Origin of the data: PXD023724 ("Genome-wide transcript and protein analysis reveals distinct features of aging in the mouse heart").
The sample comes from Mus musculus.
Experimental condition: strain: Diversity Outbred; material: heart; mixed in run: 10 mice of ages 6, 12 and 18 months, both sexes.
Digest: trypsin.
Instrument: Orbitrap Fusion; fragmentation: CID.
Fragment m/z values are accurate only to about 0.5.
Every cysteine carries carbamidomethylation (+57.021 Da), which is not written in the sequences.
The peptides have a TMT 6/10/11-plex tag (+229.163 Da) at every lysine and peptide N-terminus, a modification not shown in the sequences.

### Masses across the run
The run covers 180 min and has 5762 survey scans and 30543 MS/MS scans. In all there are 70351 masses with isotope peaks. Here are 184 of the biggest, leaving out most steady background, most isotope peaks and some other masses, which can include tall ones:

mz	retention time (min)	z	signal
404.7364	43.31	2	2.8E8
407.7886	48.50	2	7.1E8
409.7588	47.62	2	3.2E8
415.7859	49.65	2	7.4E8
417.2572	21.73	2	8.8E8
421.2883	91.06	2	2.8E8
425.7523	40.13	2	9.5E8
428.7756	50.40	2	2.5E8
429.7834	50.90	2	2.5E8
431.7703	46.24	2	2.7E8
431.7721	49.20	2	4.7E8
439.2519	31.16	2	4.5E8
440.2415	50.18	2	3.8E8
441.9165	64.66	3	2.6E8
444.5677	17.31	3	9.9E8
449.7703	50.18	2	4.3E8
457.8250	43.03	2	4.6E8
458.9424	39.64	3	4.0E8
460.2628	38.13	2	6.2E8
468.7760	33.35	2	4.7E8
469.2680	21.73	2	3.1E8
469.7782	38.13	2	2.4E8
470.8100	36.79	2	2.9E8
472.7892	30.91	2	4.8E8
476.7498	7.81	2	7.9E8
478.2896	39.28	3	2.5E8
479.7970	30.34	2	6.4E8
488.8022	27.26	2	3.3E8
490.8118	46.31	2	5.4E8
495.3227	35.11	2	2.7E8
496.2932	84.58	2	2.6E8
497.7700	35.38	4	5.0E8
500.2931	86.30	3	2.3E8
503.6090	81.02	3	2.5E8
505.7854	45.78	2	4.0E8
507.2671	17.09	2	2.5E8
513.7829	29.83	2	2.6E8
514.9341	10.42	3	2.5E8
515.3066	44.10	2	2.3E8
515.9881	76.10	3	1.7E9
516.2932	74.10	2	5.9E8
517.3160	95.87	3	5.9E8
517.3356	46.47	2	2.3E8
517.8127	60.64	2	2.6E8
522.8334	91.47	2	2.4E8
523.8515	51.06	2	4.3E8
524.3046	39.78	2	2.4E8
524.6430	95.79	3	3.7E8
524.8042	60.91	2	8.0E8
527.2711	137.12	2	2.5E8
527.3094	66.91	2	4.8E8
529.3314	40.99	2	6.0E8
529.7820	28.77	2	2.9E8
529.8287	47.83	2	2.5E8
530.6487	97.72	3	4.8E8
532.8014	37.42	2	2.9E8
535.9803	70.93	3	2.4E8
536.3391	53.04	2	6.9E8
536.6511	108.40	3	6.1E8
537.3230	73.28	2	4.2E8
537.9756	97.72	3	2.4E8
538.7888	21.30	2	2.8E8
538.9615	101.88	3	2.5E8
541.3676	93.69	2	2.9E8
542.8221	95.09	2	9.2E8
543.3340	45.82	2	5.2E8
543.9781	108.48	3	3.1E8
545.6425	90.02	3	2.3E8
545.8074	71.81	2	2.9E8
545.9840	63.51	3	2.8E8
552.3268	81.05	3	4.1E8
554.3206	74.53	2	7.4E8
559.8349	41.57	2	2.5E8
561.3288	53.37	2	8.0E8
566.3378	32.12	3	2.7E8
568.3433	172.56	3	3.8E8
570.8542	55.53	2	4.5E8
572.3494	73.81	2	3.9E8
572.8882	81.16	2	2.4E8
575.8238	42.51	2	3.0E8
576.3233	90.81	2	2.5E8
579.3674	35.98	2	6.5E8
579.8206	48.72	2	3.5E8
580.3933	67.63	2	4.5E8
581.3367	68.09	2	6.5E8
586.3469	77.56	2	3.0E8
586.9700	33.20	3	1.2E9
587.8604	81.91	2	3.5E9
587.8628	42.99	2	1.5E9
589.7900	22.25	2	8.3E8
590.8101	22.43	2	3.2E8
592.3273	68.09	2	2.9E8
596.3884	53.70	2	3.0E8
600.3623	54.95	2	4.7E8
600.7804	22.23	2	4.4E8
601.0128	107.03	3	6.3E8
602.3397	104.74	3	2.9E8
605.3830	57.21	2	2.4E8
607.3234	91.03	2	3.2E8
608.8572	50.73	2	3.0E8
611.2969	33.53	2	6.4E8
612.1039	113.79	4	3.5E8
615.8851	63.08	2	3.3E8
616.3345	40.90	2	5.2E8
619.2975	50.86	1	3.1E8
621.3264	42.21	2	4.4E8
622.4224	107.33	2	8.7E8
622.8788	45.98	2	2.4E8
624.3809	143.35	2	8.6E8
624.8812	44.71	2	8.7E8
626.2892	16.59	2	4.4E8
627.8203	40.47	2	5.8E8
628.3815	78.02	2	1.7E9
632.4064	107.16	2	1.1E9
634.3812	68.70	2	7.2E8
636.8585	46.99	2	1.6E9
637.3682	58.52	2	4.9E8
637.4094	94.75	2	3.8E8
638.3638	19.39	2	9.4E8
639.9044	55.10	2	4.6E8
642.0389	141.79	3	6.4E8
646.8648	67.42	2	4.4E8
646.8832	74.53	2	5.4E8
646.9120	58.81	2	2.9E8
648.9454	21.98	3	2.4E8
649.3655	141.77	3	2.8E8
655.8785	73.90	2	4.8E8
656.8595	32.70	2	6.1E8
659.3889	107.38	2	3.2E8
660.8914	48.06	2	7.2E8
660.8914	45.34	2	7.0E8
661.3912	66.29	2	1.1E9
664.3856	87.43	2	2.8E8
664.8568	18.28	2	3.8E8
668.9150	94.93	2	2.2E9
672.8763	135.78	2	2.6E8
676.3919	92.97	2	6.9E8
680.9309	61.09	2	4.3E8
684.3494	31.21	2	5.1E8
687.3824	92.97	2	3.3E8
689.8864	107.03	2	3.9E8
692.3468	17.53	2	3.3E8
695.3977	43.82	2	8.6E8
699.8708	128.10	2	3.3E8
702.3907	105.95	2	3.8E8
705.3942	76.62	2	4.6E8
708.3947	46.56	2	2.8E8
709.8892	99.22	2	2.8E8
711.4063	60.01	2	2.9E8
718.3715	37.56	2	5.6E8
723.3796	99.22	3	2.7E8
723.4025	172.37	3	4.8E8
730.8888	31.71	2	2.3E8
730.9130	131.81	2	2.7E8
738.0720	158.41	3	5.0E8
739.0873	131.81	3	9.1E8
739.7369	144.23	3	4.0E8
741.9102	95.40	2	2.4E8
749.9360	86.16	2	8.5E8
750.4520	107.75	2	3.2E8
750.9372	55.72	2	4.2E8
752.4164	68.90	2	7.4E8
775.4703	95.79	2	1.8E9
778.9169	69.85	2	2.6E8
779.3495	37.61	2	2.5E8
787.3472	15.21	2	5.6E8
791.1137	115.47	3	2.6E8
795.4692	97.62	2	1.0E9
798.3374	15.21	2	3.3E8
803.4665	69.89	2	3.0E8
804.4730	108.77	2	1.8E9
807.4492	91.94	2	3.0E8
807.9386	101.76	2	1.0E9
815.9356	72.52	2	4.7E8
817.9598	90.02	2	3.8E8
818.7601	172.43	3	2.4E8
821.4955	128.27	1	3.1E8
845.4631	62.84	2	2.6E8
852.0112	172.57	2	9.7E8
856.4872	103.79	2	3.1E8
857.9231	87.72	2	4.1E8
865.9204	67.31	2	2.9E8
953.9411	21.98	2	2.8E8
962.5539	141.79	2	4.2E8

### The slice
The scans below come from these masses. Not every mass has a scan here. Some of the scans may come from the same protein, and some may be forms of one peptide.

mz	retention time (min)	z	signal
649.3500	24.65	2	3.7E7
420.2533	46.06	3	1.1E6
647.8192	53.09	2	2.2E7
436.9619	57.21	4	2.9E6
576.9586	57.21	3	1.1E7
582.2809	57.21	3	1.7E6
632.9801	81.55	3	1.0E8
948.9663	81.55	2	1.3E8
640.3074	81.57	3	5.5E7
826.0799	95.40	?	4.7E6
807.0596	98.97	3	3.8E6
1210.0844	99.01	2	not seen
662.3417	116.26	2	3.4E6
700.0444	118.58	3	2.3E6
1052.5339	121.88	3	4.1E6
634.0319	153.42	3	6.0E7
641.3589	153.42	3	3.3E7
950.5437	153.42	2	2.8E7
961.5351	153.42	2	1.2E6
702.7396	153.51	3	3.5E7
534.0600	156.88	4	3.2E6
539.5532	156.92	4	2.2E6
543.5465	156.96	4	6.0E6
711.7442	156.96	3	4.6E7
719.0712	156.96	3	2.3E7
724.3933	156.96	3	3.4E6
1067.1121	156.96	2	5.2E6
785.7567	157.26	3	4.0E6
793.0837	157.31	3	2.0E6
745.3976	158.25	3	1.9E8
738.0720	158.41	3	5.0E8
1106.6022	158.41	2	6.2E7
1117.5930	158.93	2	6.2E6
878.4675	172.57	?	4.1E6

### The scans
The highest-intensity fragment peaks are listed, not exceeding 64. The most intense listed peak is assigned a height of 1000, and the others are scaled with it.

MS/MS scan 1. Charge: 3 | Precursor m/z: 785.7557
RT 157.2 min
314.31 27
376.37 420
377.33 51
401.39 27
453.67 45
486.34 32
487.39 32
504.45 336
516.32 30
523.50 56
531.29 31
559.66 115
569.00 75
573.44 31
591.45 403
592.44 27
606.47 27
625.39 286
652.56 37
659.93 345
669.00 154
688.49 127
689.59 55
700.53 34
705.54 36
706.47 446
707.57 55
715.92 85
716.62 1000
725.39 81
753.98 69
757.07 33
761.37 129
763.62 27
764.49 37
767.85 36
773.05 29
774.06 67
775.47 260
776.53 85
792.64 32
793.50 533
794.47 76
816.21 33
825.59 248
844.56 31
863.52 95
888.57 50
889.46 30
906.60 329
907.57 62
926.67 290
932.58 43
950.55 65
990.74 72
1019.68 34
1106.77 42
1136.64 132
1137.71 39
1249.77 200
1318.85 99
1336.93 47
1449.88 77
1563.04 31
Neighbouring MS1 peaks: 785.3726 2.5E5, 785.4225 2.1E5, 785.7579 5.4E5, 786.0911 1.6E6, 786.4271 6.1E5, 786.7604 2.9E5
Annotation: 376.37 [y1 +K], 504.45 [y2 +Q], 591.45 [y3 +S], 706.47 [y4 +D], 793.50 [y5 +S], 906.60 [y6 +I], 1019.68 [y7 +L], 1106.77 [y8 +S], 377.33 [b1 +F], 606.47 [b3 +TQ], 863.52 [b5 +EQ], 950.55 [b6 +S], 1136.64 [b7 +W], 1249.77 [b8 +L], 625.39 [b8++], 669.00 [b9++ +S], 1449.88 [b10 +L], 725.39 [b10++], 1563.04 [b11 +I], 825.59 [b12++ +S], 926.67 [b14++ +DS], 486.34 [y2-H2O], 573.44 [y3-H2O], 688.49 [y4-H2O], 775.47 [y5-H2O], 888.57 [y6-H2O], 932.58 [b6-H2O], 659.93 [b9-H2O++], 716.62 [b10-H2O++], 773.05 [b11-H2O++], 592.44 [y3 isotope], 689.59 [y4-H2O isotope], 707.57 [y4 isotope], 794.47 [y5 isotope], 889.46 [y6-H2O isotope], 907.57 [y6 isotope], 1137.71 [b7 isotope]
Call: FTQEQSWLSLISDSQK
Confidence in the match: confident
Source protein: Ectonucleoside triphosphate diphosphohydrolase 1 (Entpd1, P55772)

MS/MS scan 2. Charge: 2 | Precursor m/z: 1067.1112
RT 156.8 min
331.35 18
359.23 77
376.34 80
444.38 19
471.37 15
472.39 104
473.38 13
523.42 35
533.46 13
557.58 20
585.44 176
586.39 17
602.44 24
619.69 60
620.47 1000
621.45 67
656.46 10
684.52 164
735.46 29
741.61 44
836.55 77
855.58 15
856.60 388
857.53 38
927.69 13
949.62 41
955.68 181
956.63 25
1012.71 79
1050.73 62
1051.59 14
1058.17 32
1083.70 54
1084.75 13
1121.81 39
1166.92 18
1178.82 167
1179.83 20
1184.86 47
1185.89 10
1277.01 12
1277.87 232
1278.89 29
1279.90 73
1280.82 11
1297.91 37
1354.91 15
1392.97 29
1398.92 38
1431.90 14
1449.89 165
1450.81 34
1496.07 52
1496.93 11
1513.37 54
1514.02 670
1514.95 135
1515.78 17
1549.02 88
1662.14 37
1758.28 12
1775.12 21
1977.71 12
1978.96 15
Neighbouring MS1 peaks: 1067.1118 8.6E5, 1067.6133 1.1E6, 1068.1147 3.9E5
Annotation: 376.34 [y1 +K], 523.42 [y2 +F], 620.47 [y3 +P], 735.46 [y4 +D], 836.55 [y5 +T], 949.62 [y6 +I], 1050.73 [y7 +T], 1121.81 [y8 +A], 1178.82 [y9 +G], 1277.87 [y10 +V], 1392.97 [y11 +D], 1449.89 [y12 +G], 1549.02 [y13 +V], 1662.14 [y14 +L], 1775.12 [y15 +I], 359.23 [b1 +E], 472.39 [b2 +I], 585.44 [b3 +L], 684.52 [b4 +V], 741.61 [b5 +G], 856.60 [b6 +D], 955.68 [b7 +V], 1012.71 [b8 +G], 1083.70 [b9 +A], 1184.86 [b10 +T], 1297.91 [b11 +I], 1398.92 [b12 +T], 1514.02 [b13 +D], 602.44 [y3-H2O], 1431.90 [y12-H2O], 1279.90 [b11-H2O], 1496.07 [b13-H2O], 331.35 [a1], 444.38 [a2], 1058.17 [prec-H2O++], 473.38 [b2 isotope], 586.39 [b3 isotope], 621.45 [y3 isotope], 857.53 [b6 isotope], 956.63 [b7 isotope], 1051.59 [y7 isotope], 1084.75 [b9 isotope], 1179.83 [y9 isotope], 1185.89 [b10 isotope], 1278.89 [y10 isotope], 1450.81 [y12 isotope], 1514.95 [b13 isotope]
Call: EILVGDVGATITDPFK
Confidence in the match: confident
Source protein: Destrin (Dstn, Q9R0P5)

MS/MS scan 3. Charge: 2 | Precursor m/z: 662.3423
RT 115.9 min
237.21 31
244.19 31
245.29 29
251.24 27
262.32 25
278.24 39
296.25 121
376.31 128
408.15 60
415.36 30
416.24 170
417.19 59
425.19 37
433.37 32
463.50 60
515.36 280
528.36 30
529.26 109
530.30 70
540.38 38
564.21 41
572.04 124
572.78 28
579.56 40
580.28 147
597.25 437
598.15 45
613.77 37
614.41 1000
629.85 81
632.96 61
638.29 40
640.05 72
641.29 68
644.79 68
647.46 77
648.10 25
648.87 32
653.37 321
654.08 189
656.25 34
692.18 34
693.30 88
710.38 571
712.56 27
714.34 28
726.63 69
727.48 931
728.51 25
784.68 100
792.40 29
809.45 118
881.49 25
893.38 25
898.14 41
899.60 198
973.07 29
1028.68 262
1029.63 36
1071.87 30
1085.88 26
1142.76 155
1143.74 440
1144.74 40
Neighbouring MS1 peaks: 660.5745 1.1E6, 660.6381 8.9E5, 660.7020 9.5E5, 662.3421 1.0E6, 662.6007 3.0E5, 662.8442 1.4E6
Annotation: 296.25 [y2 +NY], 425.19 [y3 +E], 540.38 [y4 +D], 597.25 [y5 +G], 710.38 [y6 +I], 809.45 [y7 +V], 416.24 [b1 +W], 515.36 [b2 +V], 614.41 [b3 +V], 727.48 [b4 +I], 784.68 [b5 +G], 899.60 [b6 +D], 1028.68 [b7 +E], 1142.76 [b8 +N], 278.24 [y2-H2O], 408.15 [y3-NH3], 580.28 [y5-NH3], 693.30 [y6-NH3], 792.40 [y7-NH3], 881.49 [b6-H2O], 653.37 [prec-H2O++], 417.19 [b1 isotope], 598.15 [y5 isotope], 728.51 [b4 isotope], 1029.63 [b7 isotope]
Call: WVVIGDENY
Confidence in the match: confident
Source protein: Aconitate hydratase, mitochondrial (Aco2, Q99KI0)

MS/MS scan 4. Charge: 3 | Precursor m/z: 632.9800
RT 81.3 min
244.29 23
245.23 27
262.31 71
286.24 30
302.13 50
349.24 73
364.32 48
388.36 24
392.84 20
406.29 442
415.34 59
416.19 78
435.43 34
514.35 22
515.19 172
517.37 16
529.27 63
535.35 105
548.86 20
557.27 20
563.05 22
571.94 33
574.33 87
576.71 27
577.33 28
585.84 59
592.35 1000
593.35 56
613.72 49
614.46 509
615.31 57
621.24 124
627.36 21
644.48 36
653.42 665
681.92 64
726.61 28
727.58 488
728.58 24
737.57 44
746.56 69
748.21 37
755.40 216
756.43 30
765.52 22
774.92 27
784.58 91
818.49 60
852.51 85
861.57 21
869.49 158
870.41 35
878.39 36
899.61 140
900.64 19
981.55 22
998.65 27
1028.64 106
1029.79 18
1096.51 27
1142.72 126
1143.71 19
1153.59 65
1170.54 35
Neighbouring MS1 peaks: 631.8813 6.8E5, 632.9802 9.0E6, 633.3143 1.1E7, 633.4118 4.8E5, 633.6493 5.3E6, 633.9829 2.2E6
Compared with scan 3, this peptide measures about 573.25 Da heavier. Recurring here: that scan's b3, b4, b5, b6, b7 and b8. Shifted by that mass: scan 3's y2 to 869.49 (y8 here), y5 to 1170.54 (y11 here).
Annotation: 262.31 [y2 +SR], 349.24 [y3 +S], 406.29 [y4 +G], 535.35 [y5 +E], 592.35 [y6 +G], 755.40 [y7 +Y], 869.49 [y8 +N], 435.43 [y8++], 557.27 [y10++ +DE], 1170.54 [y11 +G], 585.84 [y11++], 614.46 [b3 +WVV], 727.58 [b4 +I], 784.58 [b5 +G], 899.61 [b6 +D], 1028.64 [b7 +E], 515.19 [b7++], 1142.72 [b8 +N], 571.94 [b8++], 653.42 [b9++ +Y], 681.92 [b10++ +G], 746.56 [b11++ +E], 774.92 [b12++ +G], 818.49 [b13++ +S], 244.29 [y2-H2O], 245.23 [y2-NH3], 574.33 [y6-H2O], 1096.51 [y10-NH3], 593.35 [y6 isotope], 615.31 [b3 isotope], 728.58 [b4 isotope], 756.43 [y7 isotope], 870.41 [y8 isotope], 900.64 [b6 isotope], 1029.79 [b7 isotope], 1143.71 [b8 isotope]
Call: WVVIGDENYGEGSSR
Confidence in the match: confident
Source protein: Aconitate hydratase, mitochondrial (Aco2, Q99KI0)

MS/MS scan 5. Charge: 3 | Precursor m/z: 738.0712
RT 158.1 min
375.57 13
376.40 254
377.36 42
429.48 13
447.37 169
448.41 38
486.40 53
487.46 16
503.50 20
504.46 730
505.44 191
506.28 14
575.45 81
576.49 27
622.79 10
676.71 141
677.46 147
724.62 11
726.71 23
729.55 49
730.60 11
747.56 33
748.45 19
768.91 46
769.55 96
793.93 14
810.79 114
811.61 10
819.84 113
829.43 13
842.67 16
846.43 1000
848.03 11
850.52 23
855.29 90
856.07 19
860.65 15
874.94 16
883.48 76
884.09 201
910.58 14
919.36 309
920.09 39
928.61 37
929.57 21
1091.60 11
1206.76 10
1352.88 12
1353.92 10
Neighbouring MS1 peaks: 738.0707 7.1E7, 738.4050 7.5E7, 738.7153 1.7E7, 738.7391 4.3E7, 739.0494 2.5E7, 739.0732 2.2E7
Annotation: 376.40 [y1 +K], 447.37 [y2 +A], 504.46 [y3 +G], 575.45 [y4 +A], 747.56 [y6 +AT], 928.61 [b6], 768.91 [b11++], 819.84 [b12++ +T], 855.29 [b13++ +A], 883.48 [b14++ +G], 919.36 [b15++ +A], 486.40 [y3-H2O], 729.55 [y6-H2O], 810.79 [b12-H2O++], 846.43 [b13-H2O++], 676.71 [y5 or b9++], 377.36 [y1 isotope], 448.41 [y2 isotope], 487.46 [y3-H2O isotope], 505.44 [y3 isotope], 576.49 [y4 isotope], 730.60 [y6-H2O isotope], 748.45 [y6 isotope], 929.57 [b6 isotope]
Call: DINQEVYNFLATAGAK
Confidence in the match: confident
Source protein: Aconitate hydratase, mitochondrial (Aco2, Q99KI0)

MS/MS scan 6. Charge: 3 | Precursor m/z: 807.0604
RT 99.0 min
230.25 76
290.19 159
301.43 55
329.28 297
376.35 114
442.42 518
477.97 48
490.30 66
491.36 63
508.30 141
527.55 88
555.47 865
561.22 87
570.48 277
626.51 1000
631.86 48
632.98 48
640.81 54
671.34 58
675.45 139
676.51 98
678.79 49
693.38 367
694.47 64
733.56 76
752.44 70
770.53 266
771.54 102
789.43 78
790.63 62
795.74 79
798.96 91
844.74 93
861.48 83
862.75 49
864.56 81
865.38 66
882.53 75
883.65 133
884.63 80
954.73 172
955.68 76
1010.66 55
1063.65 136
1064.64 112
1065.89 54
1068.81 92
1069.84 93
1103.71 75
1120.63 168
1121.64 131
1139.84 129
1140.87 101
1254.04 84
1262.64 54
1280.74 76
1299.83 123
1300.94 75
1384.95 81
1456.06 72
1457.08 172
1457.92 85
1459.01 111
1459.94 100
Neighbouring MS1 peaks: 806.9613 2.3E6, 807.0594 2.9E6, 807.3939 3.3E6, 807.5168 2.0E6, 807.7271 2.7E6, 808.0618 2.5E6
Annotation: 290.19 [y2 +DR], 508.30 [y3 +W[Dioxidation]], 693.38 [y5 +GQ], 1063.65 [y8 +PCI], 1120.63 [y9 +G], 1280.74 [y10 +C], 640.81 [y10++], 733.56 [y12++ +NA], 770.53 [b6], 883.65 [b7 +L], 442.42 [b7++], 954.73 [b8 +A], 1068.81 [b9 +N], 1139.84 [b10 +A], 570.48 [b10++], 1299.83 [b11 +C], 490.30 [y3-H2O], 675.45 [y5-H2O], 789.43 [y6-NH3], 1262.64 [y10-H2O], 631.86 [y10-H2O++], 694.47 [y5 isotope], 771.54 [b6 isotope], 884.63 [b7 isotope], 955.68 [b8 isotope], 1064.64 [y8 isotope], 1121.64 [y9 isotope], 1140.87 [b10 isotope], 1300.94 [b11 isotope]
Call: DVGGIVLANACGPCIGQW[Dioxidation]DR
Confidence in the match: fairly confident
Source protein: Aconitate hydratase, mitochondrial (Aco2, Q99KI0)

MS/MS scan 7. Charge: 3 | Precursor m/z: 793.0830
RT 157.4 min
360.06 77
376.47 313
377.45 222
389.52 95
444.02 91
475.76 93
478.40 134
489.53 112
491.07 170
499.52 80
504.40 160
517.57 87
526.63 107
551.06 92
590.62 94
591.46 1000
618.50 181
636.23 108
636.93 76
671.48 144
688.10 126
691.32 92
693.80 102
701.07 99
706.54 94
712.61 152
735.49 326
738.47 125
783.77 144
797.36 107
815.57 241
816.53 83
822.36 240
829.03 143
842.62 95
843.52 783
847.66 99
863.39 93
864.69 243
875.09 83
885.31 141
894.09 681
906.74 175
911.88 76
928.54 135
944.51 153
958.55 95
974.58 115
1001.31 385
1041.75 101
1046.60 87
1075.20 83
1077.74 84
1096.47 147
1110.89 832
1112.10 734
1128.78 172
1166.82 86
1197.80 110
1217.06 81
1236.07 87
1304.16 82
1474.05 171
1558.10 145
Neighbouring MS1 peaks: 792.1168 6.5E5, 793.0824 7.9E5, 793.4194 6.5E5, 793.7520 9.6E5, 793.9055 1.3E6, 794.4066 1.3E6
Against scan 1, the neutral mass is about 21.98 Da heavier. Recurring here: that scan's y1, y2 and y3. Moved by the same mass: that scan's y5 to 815.57, y6 to 928.54, y7 to 1041.75, y8 to 1128.78.
Annotation: 376.47 [y1 +K], 504.40 [y2 +Q], 591.46 [y3 +S], 815.57 [y5 +SD[Cation:Na]], 928.54 [y6 +I], 1041.75 [y7 +L], 1128.78 [y8 +S], 822.36 [y12++], 1001.31 [y15++ +TQE], 478.40 [b2 +FT], 735.49 [b4 +QE], 894.09 [b13++], 885.31 [b13-H2O++], 816.53 [y5 isotope]
Call: FTQEQSWLSLISDSQK + a sodium ion in place of a proton (+21.982 Da) (site open)
Confidence in the match: fairly confident
Source protein: Ectonucleoside triphosphate diphosphohydrolase 1 (Entpd1, P55772)

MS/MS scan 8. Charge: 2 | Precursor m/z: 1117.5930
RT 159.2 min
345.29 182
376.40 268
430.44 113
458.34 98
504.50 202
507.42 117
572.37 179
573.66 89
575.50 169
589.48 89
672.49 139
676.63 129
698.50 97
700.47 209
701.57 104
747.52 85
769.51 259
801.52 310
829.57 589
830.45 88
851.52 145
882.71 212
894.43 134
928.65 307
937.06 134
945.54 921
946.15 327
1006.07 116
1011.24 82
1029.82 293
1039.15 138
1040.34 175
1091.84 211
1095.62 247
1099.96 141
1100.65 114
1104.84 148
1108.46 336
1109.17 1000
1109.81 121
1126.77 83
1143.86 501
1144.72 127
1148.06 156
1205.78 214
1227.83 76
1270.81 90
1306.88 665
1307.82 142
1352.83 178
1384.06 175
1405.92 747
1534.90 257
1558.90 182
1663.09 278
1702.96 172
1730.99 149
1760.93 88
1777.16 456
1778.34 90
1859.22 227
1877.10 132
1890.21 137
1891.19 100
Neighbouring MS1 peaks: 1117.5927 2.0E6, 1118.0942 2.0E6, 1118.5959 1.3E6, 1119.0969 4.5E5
Annotation: no ion series assigned
Call: none found

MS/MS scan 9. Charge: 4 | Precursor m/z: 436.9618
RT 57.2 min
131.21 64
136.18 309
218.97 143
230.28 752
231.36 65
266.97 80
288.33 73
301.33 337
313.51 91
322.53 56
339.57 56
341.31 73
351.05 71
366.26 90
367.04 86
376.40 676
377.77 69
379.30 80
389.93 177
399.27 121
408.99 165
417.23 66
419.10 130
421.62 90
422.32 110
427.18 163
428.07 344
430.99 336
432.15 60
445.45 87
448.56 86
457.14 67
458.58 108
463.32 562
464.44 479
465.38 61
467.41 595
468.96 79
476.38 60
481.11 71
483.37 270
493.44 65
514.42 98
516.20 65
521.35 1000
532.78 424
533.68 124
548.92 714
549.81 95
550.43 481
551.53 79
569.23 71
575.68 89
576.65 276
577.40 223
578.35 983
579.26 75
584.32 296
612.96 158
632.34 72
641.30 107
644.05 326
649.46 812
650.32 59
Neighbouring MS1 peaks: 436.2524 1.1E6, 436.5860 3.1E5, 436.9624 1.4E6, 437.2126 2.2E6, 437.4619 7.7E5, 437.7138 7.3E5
Annotation: 376.40 [y1 +K], 463.32 [y2 +S], 550.43 [y3 +S], 341.31 [y4++ +M], 467.41 [y6++ +D[Cation:Ca]V], 548.92 [y7++ +Y], 584.32 [y8++ +A], 612.96 [y9++ +G], 641.30 [y10++ +G], 301.33 [b1 +A], 521.35 [b3 +YG], 578.35 [b4 +G], 649.46 [b5 +A], 483.37 [b7++ +YD[Cation:Ca]], 532.78 [b8++ +V], 493.44 [a3], 136.18 [immonium Y], 551.53 [y3 isotope], 579.26 [b4 isotope], 650.32 [b5 isotope]
Call: AYGGAYDVMSSK with a calcium ion in place of two protons (+37.947 Da) (unlocalised)
Confidence in the match: fairly confident
Source protein: Propionyl-CoA carboxylase beta chain, mitochondrial (Pccb, Q99MN9)

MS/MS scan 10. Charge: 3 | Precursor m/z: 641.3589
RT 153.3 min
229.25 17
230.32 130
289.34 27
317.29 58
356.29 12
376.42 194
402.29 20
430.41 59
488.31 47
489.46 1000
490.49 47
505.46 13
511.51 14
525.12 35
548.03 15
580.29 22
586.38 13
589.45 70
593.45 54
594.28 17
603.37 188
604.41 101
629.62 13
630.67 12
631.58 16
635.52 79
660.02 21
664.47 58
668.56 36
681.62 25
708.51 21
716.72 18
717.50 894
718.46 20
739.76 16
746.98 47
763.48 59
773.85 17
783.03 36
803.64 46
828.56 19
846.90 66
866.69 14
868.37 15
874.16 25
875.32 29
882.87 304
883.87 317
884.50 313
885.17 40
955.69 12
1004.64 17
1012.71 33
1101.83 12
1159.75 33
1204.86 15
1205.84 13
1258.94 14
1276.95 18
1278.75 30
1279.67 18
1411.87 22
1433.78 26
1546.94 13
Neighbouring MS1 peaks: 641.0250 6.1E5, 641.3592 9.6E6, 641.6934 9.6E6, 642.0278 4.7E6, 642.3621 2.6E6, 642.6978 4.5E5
Annotation: 376.42 [y1 +K], 489.46 [y2 +L], 717.50 [y4 +ID], 1012.71 [y7 +GSE[Cation:Na]], 1159.75 [y8 +F], 580.29 [y8++], 746.98 [y11++ +YAV], 803.64 [y12++ +I], 317.29 [b1 +S], 430.41 [b2 +I], 593.45 [b3 +Y], 664.47 [b4 +A], 763.48 [b5 +V], 603.37 [b9++], 660.02 [b10++ +I], 1433.78 [b11 +D], 708.51 [b11-H2O++], 289.34 [a1], 635.52 [prec-H2O+++], 490.49 [y2 isotope], 594.28 [b3 isotope], 718.46 [y4 isotope]
Call: SIYAVFGSEIDLK plus a sodium ion in place of a proton (+21.982 Da), site not determined
Confidence in the match: fairly confident
Source protein: Platelet glycoprotein 4 (Cd36, Q08857)

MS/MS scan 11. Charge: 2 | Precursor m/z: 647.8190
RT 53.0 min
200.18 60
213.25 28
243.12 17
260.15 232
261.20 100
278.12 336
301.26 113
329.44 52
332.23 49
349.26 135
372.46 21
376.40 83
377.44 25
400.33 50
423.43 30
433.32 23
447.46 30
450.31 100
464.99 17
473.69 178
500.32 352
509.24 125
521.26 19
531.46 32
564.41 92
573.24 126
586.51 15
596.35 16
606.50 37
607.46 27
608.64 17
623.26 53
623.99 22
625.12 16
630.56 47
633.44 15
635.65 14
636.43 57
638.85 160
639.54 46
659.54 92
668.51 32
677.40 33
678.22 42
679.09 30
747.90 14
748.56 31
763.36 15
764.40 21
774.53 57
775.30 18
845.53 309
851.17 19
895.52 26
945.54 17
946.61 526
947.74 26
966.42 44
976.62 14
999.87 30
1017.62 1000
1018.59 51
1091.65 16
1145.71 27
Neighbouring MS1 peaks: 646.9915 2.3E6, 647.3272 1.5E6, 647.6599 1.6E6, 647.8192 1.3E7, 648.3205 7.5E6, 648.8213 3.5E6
Annotation: 278.12 [y2 +QM], 349.26 [y3 +A], 450.31 [y4 +T], 636.43 [y6 +DA], 764.40 [y7 +Q], 895.52 [y8 +M], 966.42 [y9 +A], 329.44 [b1 +V], 400.33 [b2 +A], 531.46 [b3 +M], 659.54 [b4 +Q], 774.53 [b5 +D], 845.53 [b6 +A], 946.61 [b7 +T], 1017.62 [b8 +A], 1145.71 [b9 +Q], 260.15 [y2-H2O], 332.23 [y3-NH3], 433.32 [y4-NH3], 301.26 [a1], 372.46 [a2], 638.85 [prec-H2O++], 947.74 [b7 isotope], 1018.59 [b8 isotope]
Call: VAMQDATAQM
Confidence in the match: confident
Source protein: Aconitate hydratase, mitochondrial (Aco2, Q99KI0)

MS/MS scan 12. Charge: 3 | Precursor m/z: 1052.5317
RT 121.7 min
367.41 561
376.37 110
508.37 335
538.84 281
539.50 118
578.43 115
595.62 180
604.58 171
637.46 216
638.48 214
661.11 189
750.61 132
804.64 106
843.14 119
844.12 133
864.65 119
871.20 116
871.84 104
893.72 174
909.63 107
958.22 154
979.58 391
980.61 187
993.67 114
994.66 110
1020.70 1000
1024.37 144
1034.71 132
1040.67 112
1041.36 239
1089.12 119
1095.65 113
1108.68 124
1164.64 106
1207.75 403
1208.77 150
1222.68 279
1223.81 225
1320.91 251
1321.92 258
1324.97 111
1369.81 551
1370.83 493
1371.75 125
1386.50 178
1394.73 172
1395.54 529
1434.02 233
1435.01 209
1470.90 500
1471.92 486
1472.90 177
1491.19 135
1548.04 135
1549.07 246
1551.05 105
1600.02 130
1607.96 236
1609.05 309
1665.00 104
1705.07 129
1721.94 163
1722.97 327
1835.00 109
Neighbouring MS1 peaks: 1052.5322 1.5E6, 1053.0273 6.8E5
Annotation: 508.37 [y3 +WFR], 637.46 [y4 +E], 750.61 [y5 +I], 979.58 [y7 +TQ], 1108.68 [y8 +E], 1222.68 [y9 +N], 1369.81 [y10 +F], 1470.90 [y11 +T], 1607.96 [y12 +H], 804.64 [y12++], 1721.94 [y13 +N], 1835.00 [y14 +L], 1395.54 [y23++], 367.41 [b1 +H], 1095.65 [b8], 1321.92 [b10 +IL], 1549.07 [b12 +LN], 1089.12 [b17++], 1324.97 [b21++], 1386.50 [y23-H2O++], 980.61 [y7 isotope], 1223.81 [y9 isotope], 1370.83 [y10 isotope], 1471.92 [y11 isotope]
Call: HPN[Deamidated]GTQETILLNHTFNETQIEWFR
Confidence in the match: tentative
Other possibilities: HPNGTQ[Deamidated]ETILLNHTFNETQIEWFR [doubtful]; HPNGTQETILLNHTFNETQIEWFR selected as M+1 [doubtful]; HPNGTQETILLN[Deamidated]HTFNETQIEWFR [doubtful]
Source protein: Aconitate hydratase, mitochondrial (Aco2, Q99KI0)

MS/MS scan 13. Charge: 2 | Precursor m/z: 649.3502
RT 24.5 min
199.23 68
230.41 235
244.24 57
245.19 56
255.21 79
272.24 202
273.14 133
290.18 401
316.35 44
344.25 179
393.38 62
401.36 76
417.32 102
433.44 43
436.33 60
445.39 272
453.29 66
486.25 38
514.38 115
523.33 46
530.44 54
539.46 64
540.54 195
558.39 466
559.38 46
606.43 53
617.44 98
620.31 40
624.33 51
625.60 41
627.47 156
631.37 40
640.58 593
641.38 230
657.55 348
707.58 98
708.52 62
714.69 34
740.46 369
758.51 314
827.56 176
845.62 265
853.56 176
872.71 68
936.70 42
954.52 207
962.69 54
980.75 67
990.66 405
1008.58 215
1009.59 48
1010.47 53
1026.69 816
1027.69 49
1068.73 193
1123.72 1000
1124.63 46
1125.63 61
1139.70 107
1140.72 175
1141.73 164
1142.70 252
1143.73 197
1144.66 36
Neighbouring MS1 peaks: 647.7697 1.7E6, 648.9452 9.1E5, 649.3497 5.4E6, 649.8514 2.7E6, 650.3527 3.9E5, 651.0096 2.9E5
Annotation: 290.18 [y2 +N[Deamidated]R], 453.29 [y3 +Y], 641.38 [y5 +TS], 740.46 [y6 +V], 853.56 [y7 +I], 954.52 [y8 +T], 344.25 [b1 +N], 445.39 [b2 +T], 558.39 [b3 +I], 657.55 [b4 +V], 758.51 [b5 +T], 845.62 [b6 +S], 1008.58 [b7 +Y], 1123.72 [b8 +N[Deamidated]], 272.24 [y2-H2O], 436.33 [y3-NH3], 523.33 [y4-NH3], 624.33 [y5-NH3], 936.70 [y8-H2O], 827.56 [b6-H2O], 990.66 [b7-H2O], 316.35 [a1], 417.32 [a2], 530.44 [a3], 980.75 [a7], 640.58 [prec-H2O++], 559.38 [b3 isotope], 1009.59 [b7 isotope], 1124.63 [b8 isotope]
Call: NTIVTSYN[Deamidated]R
Confidence in the match: confident
Source protein: Aconitate hydratase, mitochondrial (Aco2, Q99KI0)

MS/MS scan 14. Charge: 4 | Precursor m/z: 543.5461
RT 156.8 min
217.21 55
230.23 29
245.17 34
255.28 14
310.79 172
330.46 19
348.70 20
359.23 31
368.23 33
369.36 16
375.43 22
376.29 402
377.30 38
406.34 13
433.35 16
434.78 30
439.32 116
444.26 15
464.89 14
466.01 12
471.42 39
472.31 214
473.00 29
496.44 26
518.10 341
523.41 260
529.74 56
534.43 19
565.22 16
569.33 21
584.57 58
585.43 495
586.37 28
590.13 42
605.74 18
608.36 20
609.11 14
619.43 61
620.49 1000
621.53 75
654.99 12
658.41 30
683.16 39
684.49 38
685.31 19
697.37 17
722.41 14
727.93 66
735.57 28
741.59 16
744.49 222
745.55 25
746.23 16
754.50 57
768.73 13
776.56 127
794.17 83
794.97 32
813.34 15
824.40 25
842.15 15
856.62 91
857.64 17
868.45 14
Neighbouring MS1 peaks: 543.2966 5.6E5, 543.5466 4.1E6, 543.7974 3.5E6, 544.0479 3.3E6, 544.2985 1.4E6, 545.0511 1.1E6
Compared with scan 2, the neutral mass is about 37.95 Da heavier. Recurring here: that scan's b1, b2, b3, b4, b6, y1, y2 and y3.
Annotation: 376.29 [y1 +K], 523.41 [y2 +F], 620.49 [y3 +P], 310.79 [y3++], 658.41 [y10++], 744.49 [y12++ +GD], 794.17 [y13++ +V], 359.23 [b1 +E], 472.31 [b2 +I], 585.43 [b3 +L], 684.49 [b4 +V], 856.62 [b6 +GD], 776.56 [b13++], 377.30 [y1 isotope], 586.37 [b3 isotope], 621.53 [y3 isotope], 685.31 [b4 isotope], 857.64 [b6 isotope]
Call: EILVGDVGATITDPFK with a calcium ion in place of two protons (+37.947 Da) (unlocalised)
Confidence in the match: fairly confident
Source protein: Destrin (Dstn, Q9R0P5)

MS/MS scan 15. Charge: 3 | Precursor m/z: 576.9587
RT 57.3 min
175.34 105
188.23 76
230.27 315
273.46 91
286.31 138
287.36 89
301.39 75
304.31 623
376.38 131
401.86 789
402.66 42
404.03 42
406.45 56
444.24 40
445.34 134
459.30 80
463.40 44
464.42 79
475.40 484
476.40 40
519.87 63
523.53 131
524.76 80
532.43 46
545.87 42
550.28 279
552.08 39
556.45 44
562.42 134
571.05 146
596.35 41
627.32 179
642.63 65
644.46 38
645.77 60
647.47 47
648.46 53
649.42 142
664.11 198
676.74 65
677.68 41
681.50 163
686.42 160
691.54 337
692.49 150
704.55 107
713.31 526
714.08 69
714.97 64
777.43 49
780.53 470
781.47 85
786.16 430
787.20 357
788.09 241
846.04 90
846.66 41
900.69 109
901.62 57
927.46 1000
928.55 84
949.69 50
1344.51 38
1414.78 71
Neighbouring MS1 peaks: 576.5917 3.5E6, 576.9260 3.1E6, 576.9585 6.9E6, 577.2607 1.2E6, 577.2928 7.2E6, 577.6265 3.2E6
Relative to scan 9, the neutral mass is about 15.96 Da lighter. The peaks in common include scan 9's b1, b5, y1, y2 and y3. Moved by the same mass, divided by the ion's charge: that scan's b7++ to 475.40, y6++ to 459.30.
Annotation: 376.38 [y1 +K], 463.40 [y2 +S], 550.28 [y3 +S], 681.50 [y4 +M], 780.53 [y5 +V], 459.30 [y6++ +D[Cation:Na]], 301.39 [b1 +A], 464.42 [b2 +Y], 649.42 [b5 +GGA], 475.40 [b7++ +YD[Cation:Na]], 445.34 [y2-H2O], 571.05 [prec-H2O+++], 781.47 [y5 isotope]
Call: AYGGAYDVMSSK with a sodium ion in place of a proton (+21.982 Da); the site is not settled
Confidence in the match: fairly confident
Source protein: Propionyl-CoA carboxylase beta chain, mitochondrial (Pccb, Q99MN9)

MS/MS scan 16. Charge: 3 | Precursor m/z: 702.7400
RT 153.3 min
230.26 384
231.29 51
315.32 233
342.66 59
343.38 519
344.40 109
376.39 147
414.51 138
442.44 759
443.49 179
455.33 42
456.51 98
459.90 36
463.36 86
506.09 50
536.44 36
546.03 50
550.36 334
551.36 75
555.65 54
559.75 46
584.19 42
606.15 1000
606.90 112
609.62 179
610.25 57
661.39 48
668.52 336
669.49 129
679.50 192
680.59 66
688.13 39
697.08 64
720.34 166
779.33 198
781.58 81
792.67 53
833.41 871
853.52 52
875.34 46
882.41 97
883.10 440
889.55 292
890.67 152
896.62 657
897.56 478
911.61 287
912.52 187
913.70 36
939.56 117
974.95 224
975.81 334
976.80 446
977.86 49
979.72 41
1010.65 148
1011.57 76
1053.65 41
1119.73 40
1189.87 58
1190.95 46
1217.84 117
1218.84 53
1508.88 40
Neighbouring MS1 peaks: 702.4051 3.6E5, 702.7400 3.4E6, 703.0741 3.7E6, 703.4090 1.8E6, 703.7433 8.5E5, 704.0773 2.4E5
Annotation: no ion series assigned
Call: unknown

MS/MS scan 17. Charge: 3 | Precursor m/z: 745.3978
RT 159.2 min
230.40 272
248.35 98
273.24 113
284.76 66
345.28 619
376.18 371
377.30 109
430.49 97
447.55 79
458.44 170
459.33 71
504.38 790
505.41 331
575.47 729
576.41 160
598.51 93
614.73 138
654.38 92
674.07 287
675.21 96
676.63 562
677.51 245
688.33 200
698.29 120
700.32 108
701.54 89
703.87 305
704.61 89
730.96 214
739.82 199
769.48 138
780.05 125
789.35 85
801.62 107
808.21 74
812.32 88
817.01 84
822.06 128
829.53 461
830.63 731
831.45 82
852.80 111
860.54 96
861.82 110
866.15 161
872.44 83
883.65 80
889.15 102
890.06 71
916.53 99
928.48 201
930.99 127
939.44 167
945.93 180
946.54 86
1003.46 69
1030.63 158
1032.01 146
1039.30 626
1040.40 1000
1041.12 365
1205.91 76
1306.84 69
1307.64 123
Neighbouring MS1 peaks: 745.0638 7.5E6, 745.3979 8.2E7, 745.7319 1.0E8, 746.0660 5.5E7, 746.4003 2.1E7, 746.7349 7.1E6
Annotation: no ion series assigned
Call: unknown

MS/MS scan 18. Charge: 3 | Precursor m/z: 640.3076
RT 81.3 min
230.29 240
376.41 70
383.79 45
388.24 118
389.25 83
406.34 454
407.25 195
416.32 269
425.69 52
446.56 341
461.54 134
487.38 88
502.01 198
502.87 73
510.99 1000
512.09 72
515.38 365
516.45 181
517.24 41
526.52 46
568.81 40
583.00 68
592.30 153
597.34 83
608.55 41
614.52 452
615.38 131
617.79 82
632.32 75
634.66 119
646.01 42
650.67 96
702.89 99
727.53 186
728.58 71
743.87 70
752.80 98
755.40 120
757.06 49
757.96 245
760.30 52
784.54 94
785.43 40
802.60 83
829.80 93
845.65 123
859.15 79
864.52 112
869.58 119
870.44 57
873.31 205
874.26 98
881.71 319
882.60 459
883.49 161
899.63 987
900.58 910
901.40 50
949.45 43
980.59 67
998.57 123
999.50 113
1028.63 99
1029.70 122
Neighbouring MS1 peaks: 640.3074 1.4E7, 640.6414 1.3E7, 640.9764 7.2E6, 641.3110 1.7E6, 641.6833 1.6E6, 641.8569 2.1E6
Annotation: no ion series assigned
Call: none found

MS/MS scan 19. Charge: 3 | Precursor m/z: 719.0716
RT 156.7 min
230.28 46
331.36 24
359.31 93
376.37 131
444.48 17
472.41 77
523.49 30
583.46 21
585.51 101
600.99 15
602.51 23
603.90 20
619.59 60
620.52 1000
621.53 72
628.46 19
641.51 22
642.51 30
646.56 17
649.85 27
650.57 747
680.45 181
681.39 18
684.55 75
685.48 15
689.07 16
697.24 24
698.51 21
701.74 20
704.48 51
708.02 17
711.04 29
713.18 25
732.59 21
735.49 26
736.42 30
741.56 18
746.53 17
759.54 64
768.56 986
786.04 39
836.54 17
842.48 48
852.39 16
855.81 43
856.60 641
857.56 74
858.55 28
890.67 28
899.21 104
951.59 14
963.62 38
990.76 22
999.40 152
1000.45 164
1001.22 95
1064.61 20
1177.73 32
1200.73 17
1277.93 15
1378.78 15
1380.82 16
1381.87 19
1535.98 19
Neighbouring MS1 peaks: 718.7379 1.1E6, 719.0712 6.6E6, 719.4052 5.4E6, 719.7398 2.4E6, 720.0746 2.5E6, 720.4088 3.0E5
Relative to scan 2, the neutral mass is about 21.99 Da heavier. Recurring here: that scan's b2, b3, b4, b5, b6, y1, y2 and y3. Shifted by that mass: that scan's b13 to 1535.98, y9 to 1200.73.
Annotation: 376.37 [y1 +K], 523.49 [y2 +F], 620.52 [y3 +P], 1200.73 [y9], 650.57 [y10++ +V], 736.42 [y12++ +GD], 786.04 [y13++ +V], 842.48 [y14++ +L], 899.21 [y15++ +I], 359.31 [b1 +E], 472.41 [b2 +I], 585.51 [b3 +L], 684.55 [b4 +V], 741.56 [b5 +G], 856.60 [b6 +D], 1535.98 [b13], 768.56 [b13++], 602.51 [y3-H2O], 759.54 [b13-H2O++], 331.36 [a1], 713.18 [prec-H2O+++], 621.53 [y3 isotope], 685.48 [b4 isotope], 857.56 [b6 isotope]
Call: EILVGDVGATITDPFK with a sodium ion in place of a proton (+21.982 Da); the site is not settled
Confidence in the match: fairly confident
Source protein: Destrin (Dstn, Q9R0P5)

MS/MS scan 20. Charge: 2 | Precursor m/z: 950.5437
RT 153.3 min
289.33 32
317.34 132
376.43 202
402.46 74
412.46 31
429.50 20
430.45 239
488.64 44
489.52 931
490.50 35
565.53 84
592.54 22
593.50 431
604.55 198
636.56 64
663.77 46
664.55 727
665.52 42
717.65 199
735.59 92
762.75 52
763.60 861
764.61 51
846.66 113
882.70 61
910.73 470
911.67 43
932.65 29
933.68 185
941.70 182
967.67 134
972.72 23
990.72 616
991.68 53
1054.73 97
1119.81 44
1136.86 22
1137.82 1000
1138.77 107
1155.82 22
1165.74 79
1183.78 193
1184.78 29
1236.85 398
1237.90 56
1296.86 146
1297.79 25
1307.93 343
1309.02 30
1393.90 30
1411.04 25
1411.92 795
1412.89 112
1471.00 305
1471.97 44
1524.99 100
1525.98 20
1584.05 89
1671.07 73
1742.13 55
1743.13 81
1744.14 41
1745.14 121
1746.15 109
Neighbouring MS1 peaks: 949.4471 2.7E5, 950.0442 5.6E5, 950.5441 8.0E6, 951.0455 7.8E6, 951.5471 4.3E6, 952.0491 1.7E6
Compared with scan 10, this peptide measures about 21.98 Da lighter. The peaks in common include scan 10's b1, b2, b3, b4, b5, y1, y2 and y4. Shifted by that mass: that scan's b11 to 1411.92, y7 to 990.72, y8 to 1137.82.
Annotation: 376.43 [y1 +K], 489.52 [y2 +L], 604.55 [y3 +D], 717.65 [y4 +I], 846.66 [y5 +E], 933.68 [y6 +S], 990.72 [y7 +G], 1137.82 [y8 +F], 1236.85 [y9 +V], 1307.93 [y10 +A], 1471.00 [y11 +Y], 1584.05 [y12 +I], 317.34 [b1 +S], 430.45 [b2 +I], 593.50 [b3 +Y], 664.55 [b4 +A], 763.60 [b5 +V], 910.73 [b6 +F], 967.67 [b7 +G], 1054.73 [b8 +S], 1183.78 [b9 +E], 1296.86 [b10 +I], 1411.92 [b11 +D], 1524.99 [b12 +L], 972.72 [y7-H2O], 1119.81 [y8-H2O], 412.46 [b2-H2O], 1165.74 [b9-H2O], 1393.90 [b11-H2O], 289.33 [a1], 402.46 [a2], 565.53 [a3], 636.56 [a4], 735.59 [a5], 882.70 [a6], 1155.82 [a9], 941.70 [prec-H2O++], 490.50 [y2 isotope], 665.52 [b4 isotope], 764.61 [b5 isotope], 911.67 [b6 isotope], 991.68 [y7 isotope], 1138.77 [y8 isotope], 1184.78 [b9 isotope], 1237.90 [y9 isotope], 1297.79 [b10 isotope], 1309.02 [y10 isotope], 1412.89 [b11 isotope], 1471.97 [y11 isotope], 1525.98 [b12 isotope]
Call: SIYAVFGSEIDLK
Confidence in the match: confident
Source protein: Platelet glycoprotein 4 (Cd36, Q08857)

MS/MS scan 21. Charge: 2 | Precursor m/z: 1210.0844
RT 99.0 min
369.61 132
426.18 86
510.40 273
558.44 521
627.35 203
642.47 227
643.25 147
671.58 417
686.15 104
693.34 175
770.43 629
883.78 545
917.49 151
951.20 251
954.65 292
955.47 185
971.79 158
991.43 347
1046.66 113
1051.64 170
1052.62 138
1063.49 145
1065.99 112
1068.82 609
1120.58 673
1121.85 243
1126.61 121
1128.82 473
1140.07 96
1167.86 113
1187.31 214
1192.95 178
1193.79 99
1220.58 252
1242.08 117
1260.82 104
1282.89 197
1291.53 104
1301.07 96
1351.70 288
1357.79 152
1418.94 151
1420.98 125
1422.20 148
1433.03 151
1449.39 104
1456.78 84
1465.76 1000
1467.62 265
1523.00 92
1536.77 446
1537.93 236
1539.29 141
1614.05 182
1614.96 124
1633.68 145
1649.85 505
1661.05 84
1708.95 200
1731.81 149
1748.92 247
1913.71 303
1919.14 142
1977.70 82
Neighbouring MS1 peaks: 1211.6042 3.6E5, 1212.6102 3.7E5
The same neutral mass as scan 6, at another charge and at about the same time. The peaks in common include that scan's b6, b7, b8, b9, y5, y8 and y9.
Annotation: 693.34 [y5], 1063.49 [y8 +PCI], 1120.58 [y9 +G], 1351.70 [y11 +AC], 1465.76 [y12 +N], 1536.77 [y13 +A], 1649.85 [y14 +L], 1748.92 [y15 +V], 1919.14 [y17 +GI], 558.44 [b4], 671.58 [b5 +I], 770.43 [b6 +V], 883.78 [b7 +L], 954.65 [b8 +A], 1068.82 [b9 +N], 1614.05 [b14], 1046.66 [y8-NH3], 1731.81 [y15-NH3], 951.20 [y17-H2O++], 1051.64 [b9-NH3], 1121.85 [b10-H2O], 1708.95 [b15-H2O], 955.47 [b8 isotope], 1052.62 [b9-NH3 isotope], 1537.93 [y13 isotope], 1614.96 [b14 isotope]
Call: DVGGIVLANACGPCIGQW[Dioxidation]DR
Confidence in the match: fairly confident
Source protein: Aconitate hydratase, mitochondrial (Aco2, Q99KI0)

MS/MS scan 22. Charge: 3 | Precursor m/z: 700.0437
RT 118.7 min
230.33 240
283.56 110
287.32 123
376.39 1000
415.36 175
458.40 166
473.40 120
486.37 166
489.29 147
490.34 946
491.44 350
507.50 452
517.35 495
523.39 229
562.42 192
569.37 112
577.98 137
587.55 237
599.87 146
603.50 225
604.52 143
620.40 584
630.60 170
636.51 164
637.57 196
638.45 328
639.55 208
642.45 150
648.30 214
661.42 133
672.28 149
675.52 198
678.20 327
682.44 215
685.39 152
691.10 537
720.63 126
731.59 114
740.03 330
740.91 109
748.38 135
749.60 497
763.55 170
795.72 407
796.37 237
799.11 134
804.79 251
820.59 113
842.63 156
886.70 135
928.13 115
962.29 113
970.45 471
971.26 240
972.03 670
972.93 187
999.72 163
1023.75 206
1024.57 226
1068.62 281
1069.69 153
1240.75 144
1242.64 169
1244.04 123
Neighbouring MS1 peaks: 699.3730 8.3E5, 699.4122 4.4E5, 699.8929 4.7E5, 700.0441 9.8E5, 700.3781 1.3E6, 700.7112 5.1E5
Annotation: 376.39 [y1 +K], 507.50 [y2 +M], 620.40 [y3 +I], 749.60 [y4 +E], 642.45 [y9++], 842.63 [y13++], 287.32 [b1 +G], 415.36 [b2 +Q], 486.37 [b3 +A], 587.55 [b4 +T], 886.70 [b7 +DIA], 999.72 [b8 +I], 599.87 [b10++ +QA], 675.52 [b11++ +E[Cation:Na]], 740.03 [b12++ +E], 603.50 [y3-NH3], 569.37 [b4-H2O], 685.39 [b5-NH3], 458.40 [a3]
Call: GQATDIAIQAEEIMK with a sodium ion in place of a proton (+21.982 Da); the site is not settled
Confidence in the match: fairly confident
Source protein: ATP-dependent Clp protease proteolytic subunit, mitochondrial (Clpp, O88696)

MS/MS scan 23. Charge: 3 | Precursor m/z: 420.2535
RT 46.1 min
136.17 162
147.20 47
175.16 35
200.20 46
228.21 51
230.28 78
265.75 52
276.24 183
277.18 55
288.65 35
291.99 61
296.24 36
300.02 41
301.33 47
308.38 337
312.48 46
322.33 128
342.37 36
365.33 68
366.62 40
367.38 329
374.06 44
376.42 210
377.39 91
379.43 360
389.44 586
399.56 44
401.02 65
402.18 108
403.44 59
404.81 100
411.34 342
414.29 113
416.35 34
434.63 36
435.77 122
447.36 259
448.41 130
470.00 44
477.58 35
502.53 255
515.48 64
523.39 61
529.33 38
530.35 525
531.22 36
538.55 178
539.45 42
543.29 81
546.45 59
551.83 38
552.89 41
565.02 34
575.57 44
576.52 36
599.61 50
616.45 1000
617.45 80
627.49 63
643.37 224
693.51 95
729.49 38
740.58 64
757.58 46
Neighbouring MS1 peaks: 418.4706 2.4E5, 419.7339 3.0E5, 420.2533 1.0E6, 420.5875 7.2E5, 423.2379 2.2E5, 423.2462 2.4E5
Annotation: 175.16 [y1 +R], 276.24 [y2 +T], 389.44 [y3 +I], 502.53 [y4 +L], 616.45 [y5 +N], 729.49 [y6 +I], 365.33 [y6++], 367.38 [b1 +H], 530.35 [b2 +Y], 643.37 [b3 +I], 322.33 [b3++], 757.58 [b4 +N], 379.43 [b4++], 435.77 [b5++ +L], 543.29 [b7++ +IT], 414.29 [prec-H2O+++], 136.17 [immonium Y], 531.22 [b2 isotope], 617.45 [y5 isotope]
Call: HYINLITR
Confidence in the match: confident
Source protein: Pro-neuropeptide Y (Npy, P57774)

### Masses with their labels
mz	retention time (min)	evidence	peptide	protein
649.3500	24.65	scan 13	NTIVTSYN[Deamidated]R	Aco2
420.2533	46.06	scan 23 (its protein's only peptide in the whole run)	HYINLITR	Npy (rests on one peptide)
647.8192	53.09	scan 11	VAMQDATAQM	Aco2
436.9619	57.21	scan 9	AYGGAYDVMSSK, carrying a calcium ion in place of two protons (+37.947 Da) at an undetermined site	Pccb
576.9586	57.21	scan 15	AYGGAYDVMSSK plus a sodium ion in place of a proton (+21.982 Da), site not determined	Pccb
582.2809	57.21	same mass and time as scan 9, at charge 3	AYGGAYDVMSSK and a calcium ion in place of two protons (+37.947 Da), position not fixed by the fragments	Pccb
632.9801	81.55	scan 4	WVVIGDENYGEGSSR	Aco2
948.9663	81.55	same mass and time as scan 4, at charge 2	WVVIGDENYGEGSSR	Aco2
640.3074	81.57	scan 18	unassigned	-
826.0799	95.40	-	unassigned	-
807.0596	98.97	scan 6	DVGGIVLANACGPCIGQW[Dioxidation]DR	Aco2
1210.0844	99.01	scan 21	DVGGIVLANACGPCIGQW[Dioxidation]DR	Aco2
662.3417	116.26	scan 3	WVVIGDENY	Aco2
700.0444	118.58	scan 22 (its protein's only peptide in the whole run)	GQATDIAIQAEEIMK + a sodium ion in place of a proton (+21.982 Da) (site open)	Clpp (rests on one peptide)
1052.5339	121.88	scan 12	HPN[Deamidated]GTQETILLNHTFNETQIEWFR (modification uncertain)	Aco2
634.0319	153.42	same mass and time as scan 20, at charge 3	SIYAVFGSEIDLK	Cd36
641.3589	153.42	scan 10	SIYAVFGSEIDLK, carrying a sodium ion in place of a proton (+21.982 Da) at an undetermined site	Cd36
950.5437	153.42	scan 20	SIYAVFGSEIDLK	Cd36
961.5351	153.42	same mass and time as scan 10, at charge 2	SIYAVFGSEIDLK, carrying a sodium ion in place of a proton (+21.982 Da) at an undetermined site	Cd36
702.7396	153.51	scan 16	unassigned	-
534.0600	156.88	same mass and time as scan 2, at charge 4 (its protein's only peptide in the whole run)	EILVGDVGATITDPFK	Dstn (rests on one peptide)
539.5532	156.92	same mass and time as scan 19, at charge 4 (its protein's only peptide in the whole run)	EILVGDVGATITDPFK, carrying a sodium ion in place of a proton (+21.982 Da) at an undetermined site	Dstn (rests on one peptide)
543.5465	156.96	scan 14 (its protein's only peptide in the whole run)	EILVGDVGATITDPFK and a calcium ion in place of two protons (+37.947 Da), position not fixed by the fragments	Dstn (rests on one peptide)
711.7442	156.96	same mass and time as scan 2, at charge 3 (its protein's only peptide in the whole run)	EILVGDVGATITDPFK	Dstn (rests on one peptide)
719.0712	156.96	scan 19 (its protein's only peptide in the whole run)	EILVGDVGATITDPFK plus a sodium ion in place of a proton (+21.982 Da), site not determined	Dstn (rests on one peptide)
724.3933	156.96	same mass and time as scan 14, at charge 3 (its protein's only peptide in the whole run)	EILVGDVGATITDPFK, carrying a calcium ion in place of two protons (+37.947 Da) at an undetermined site	Dstn (rests on one peptide)
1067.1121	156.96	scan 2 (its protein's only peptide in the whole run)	EILVGDVGATITDPFK	Dstn (rests on one peptide)
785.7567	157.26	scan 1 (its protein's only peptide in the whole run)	FTQEQSWLSLISDSQK	Entpd1 (rests on one peptide)
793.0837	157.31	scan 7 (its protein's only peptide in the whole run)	FTQEQSWLSLISDSQK and a sodium ion in place of a proton (+21.982 Da), position not fixed by the fragments	Entpd1 (rests on one peptide)
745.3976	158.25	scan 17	unassigned	-
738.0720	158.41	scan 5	DINQEVYNFLATAGAK	Aco2
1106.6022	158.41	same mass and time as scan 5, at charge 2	DINQEVYNFLATAGAK	Aco2
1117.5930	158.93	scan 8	unassigned	-
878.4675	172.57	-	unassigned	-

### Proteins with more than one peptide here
- Scans 3, 4, 5, 6, 11, 12, 13 and 21: 7 peptides of Aconitate hydratase, mitochondrial (Aco2, Q99KI0). These scans cover residues 96-105, 145-160, 438-457, 466-474, 657-671 and 744-767 of its 780 residues.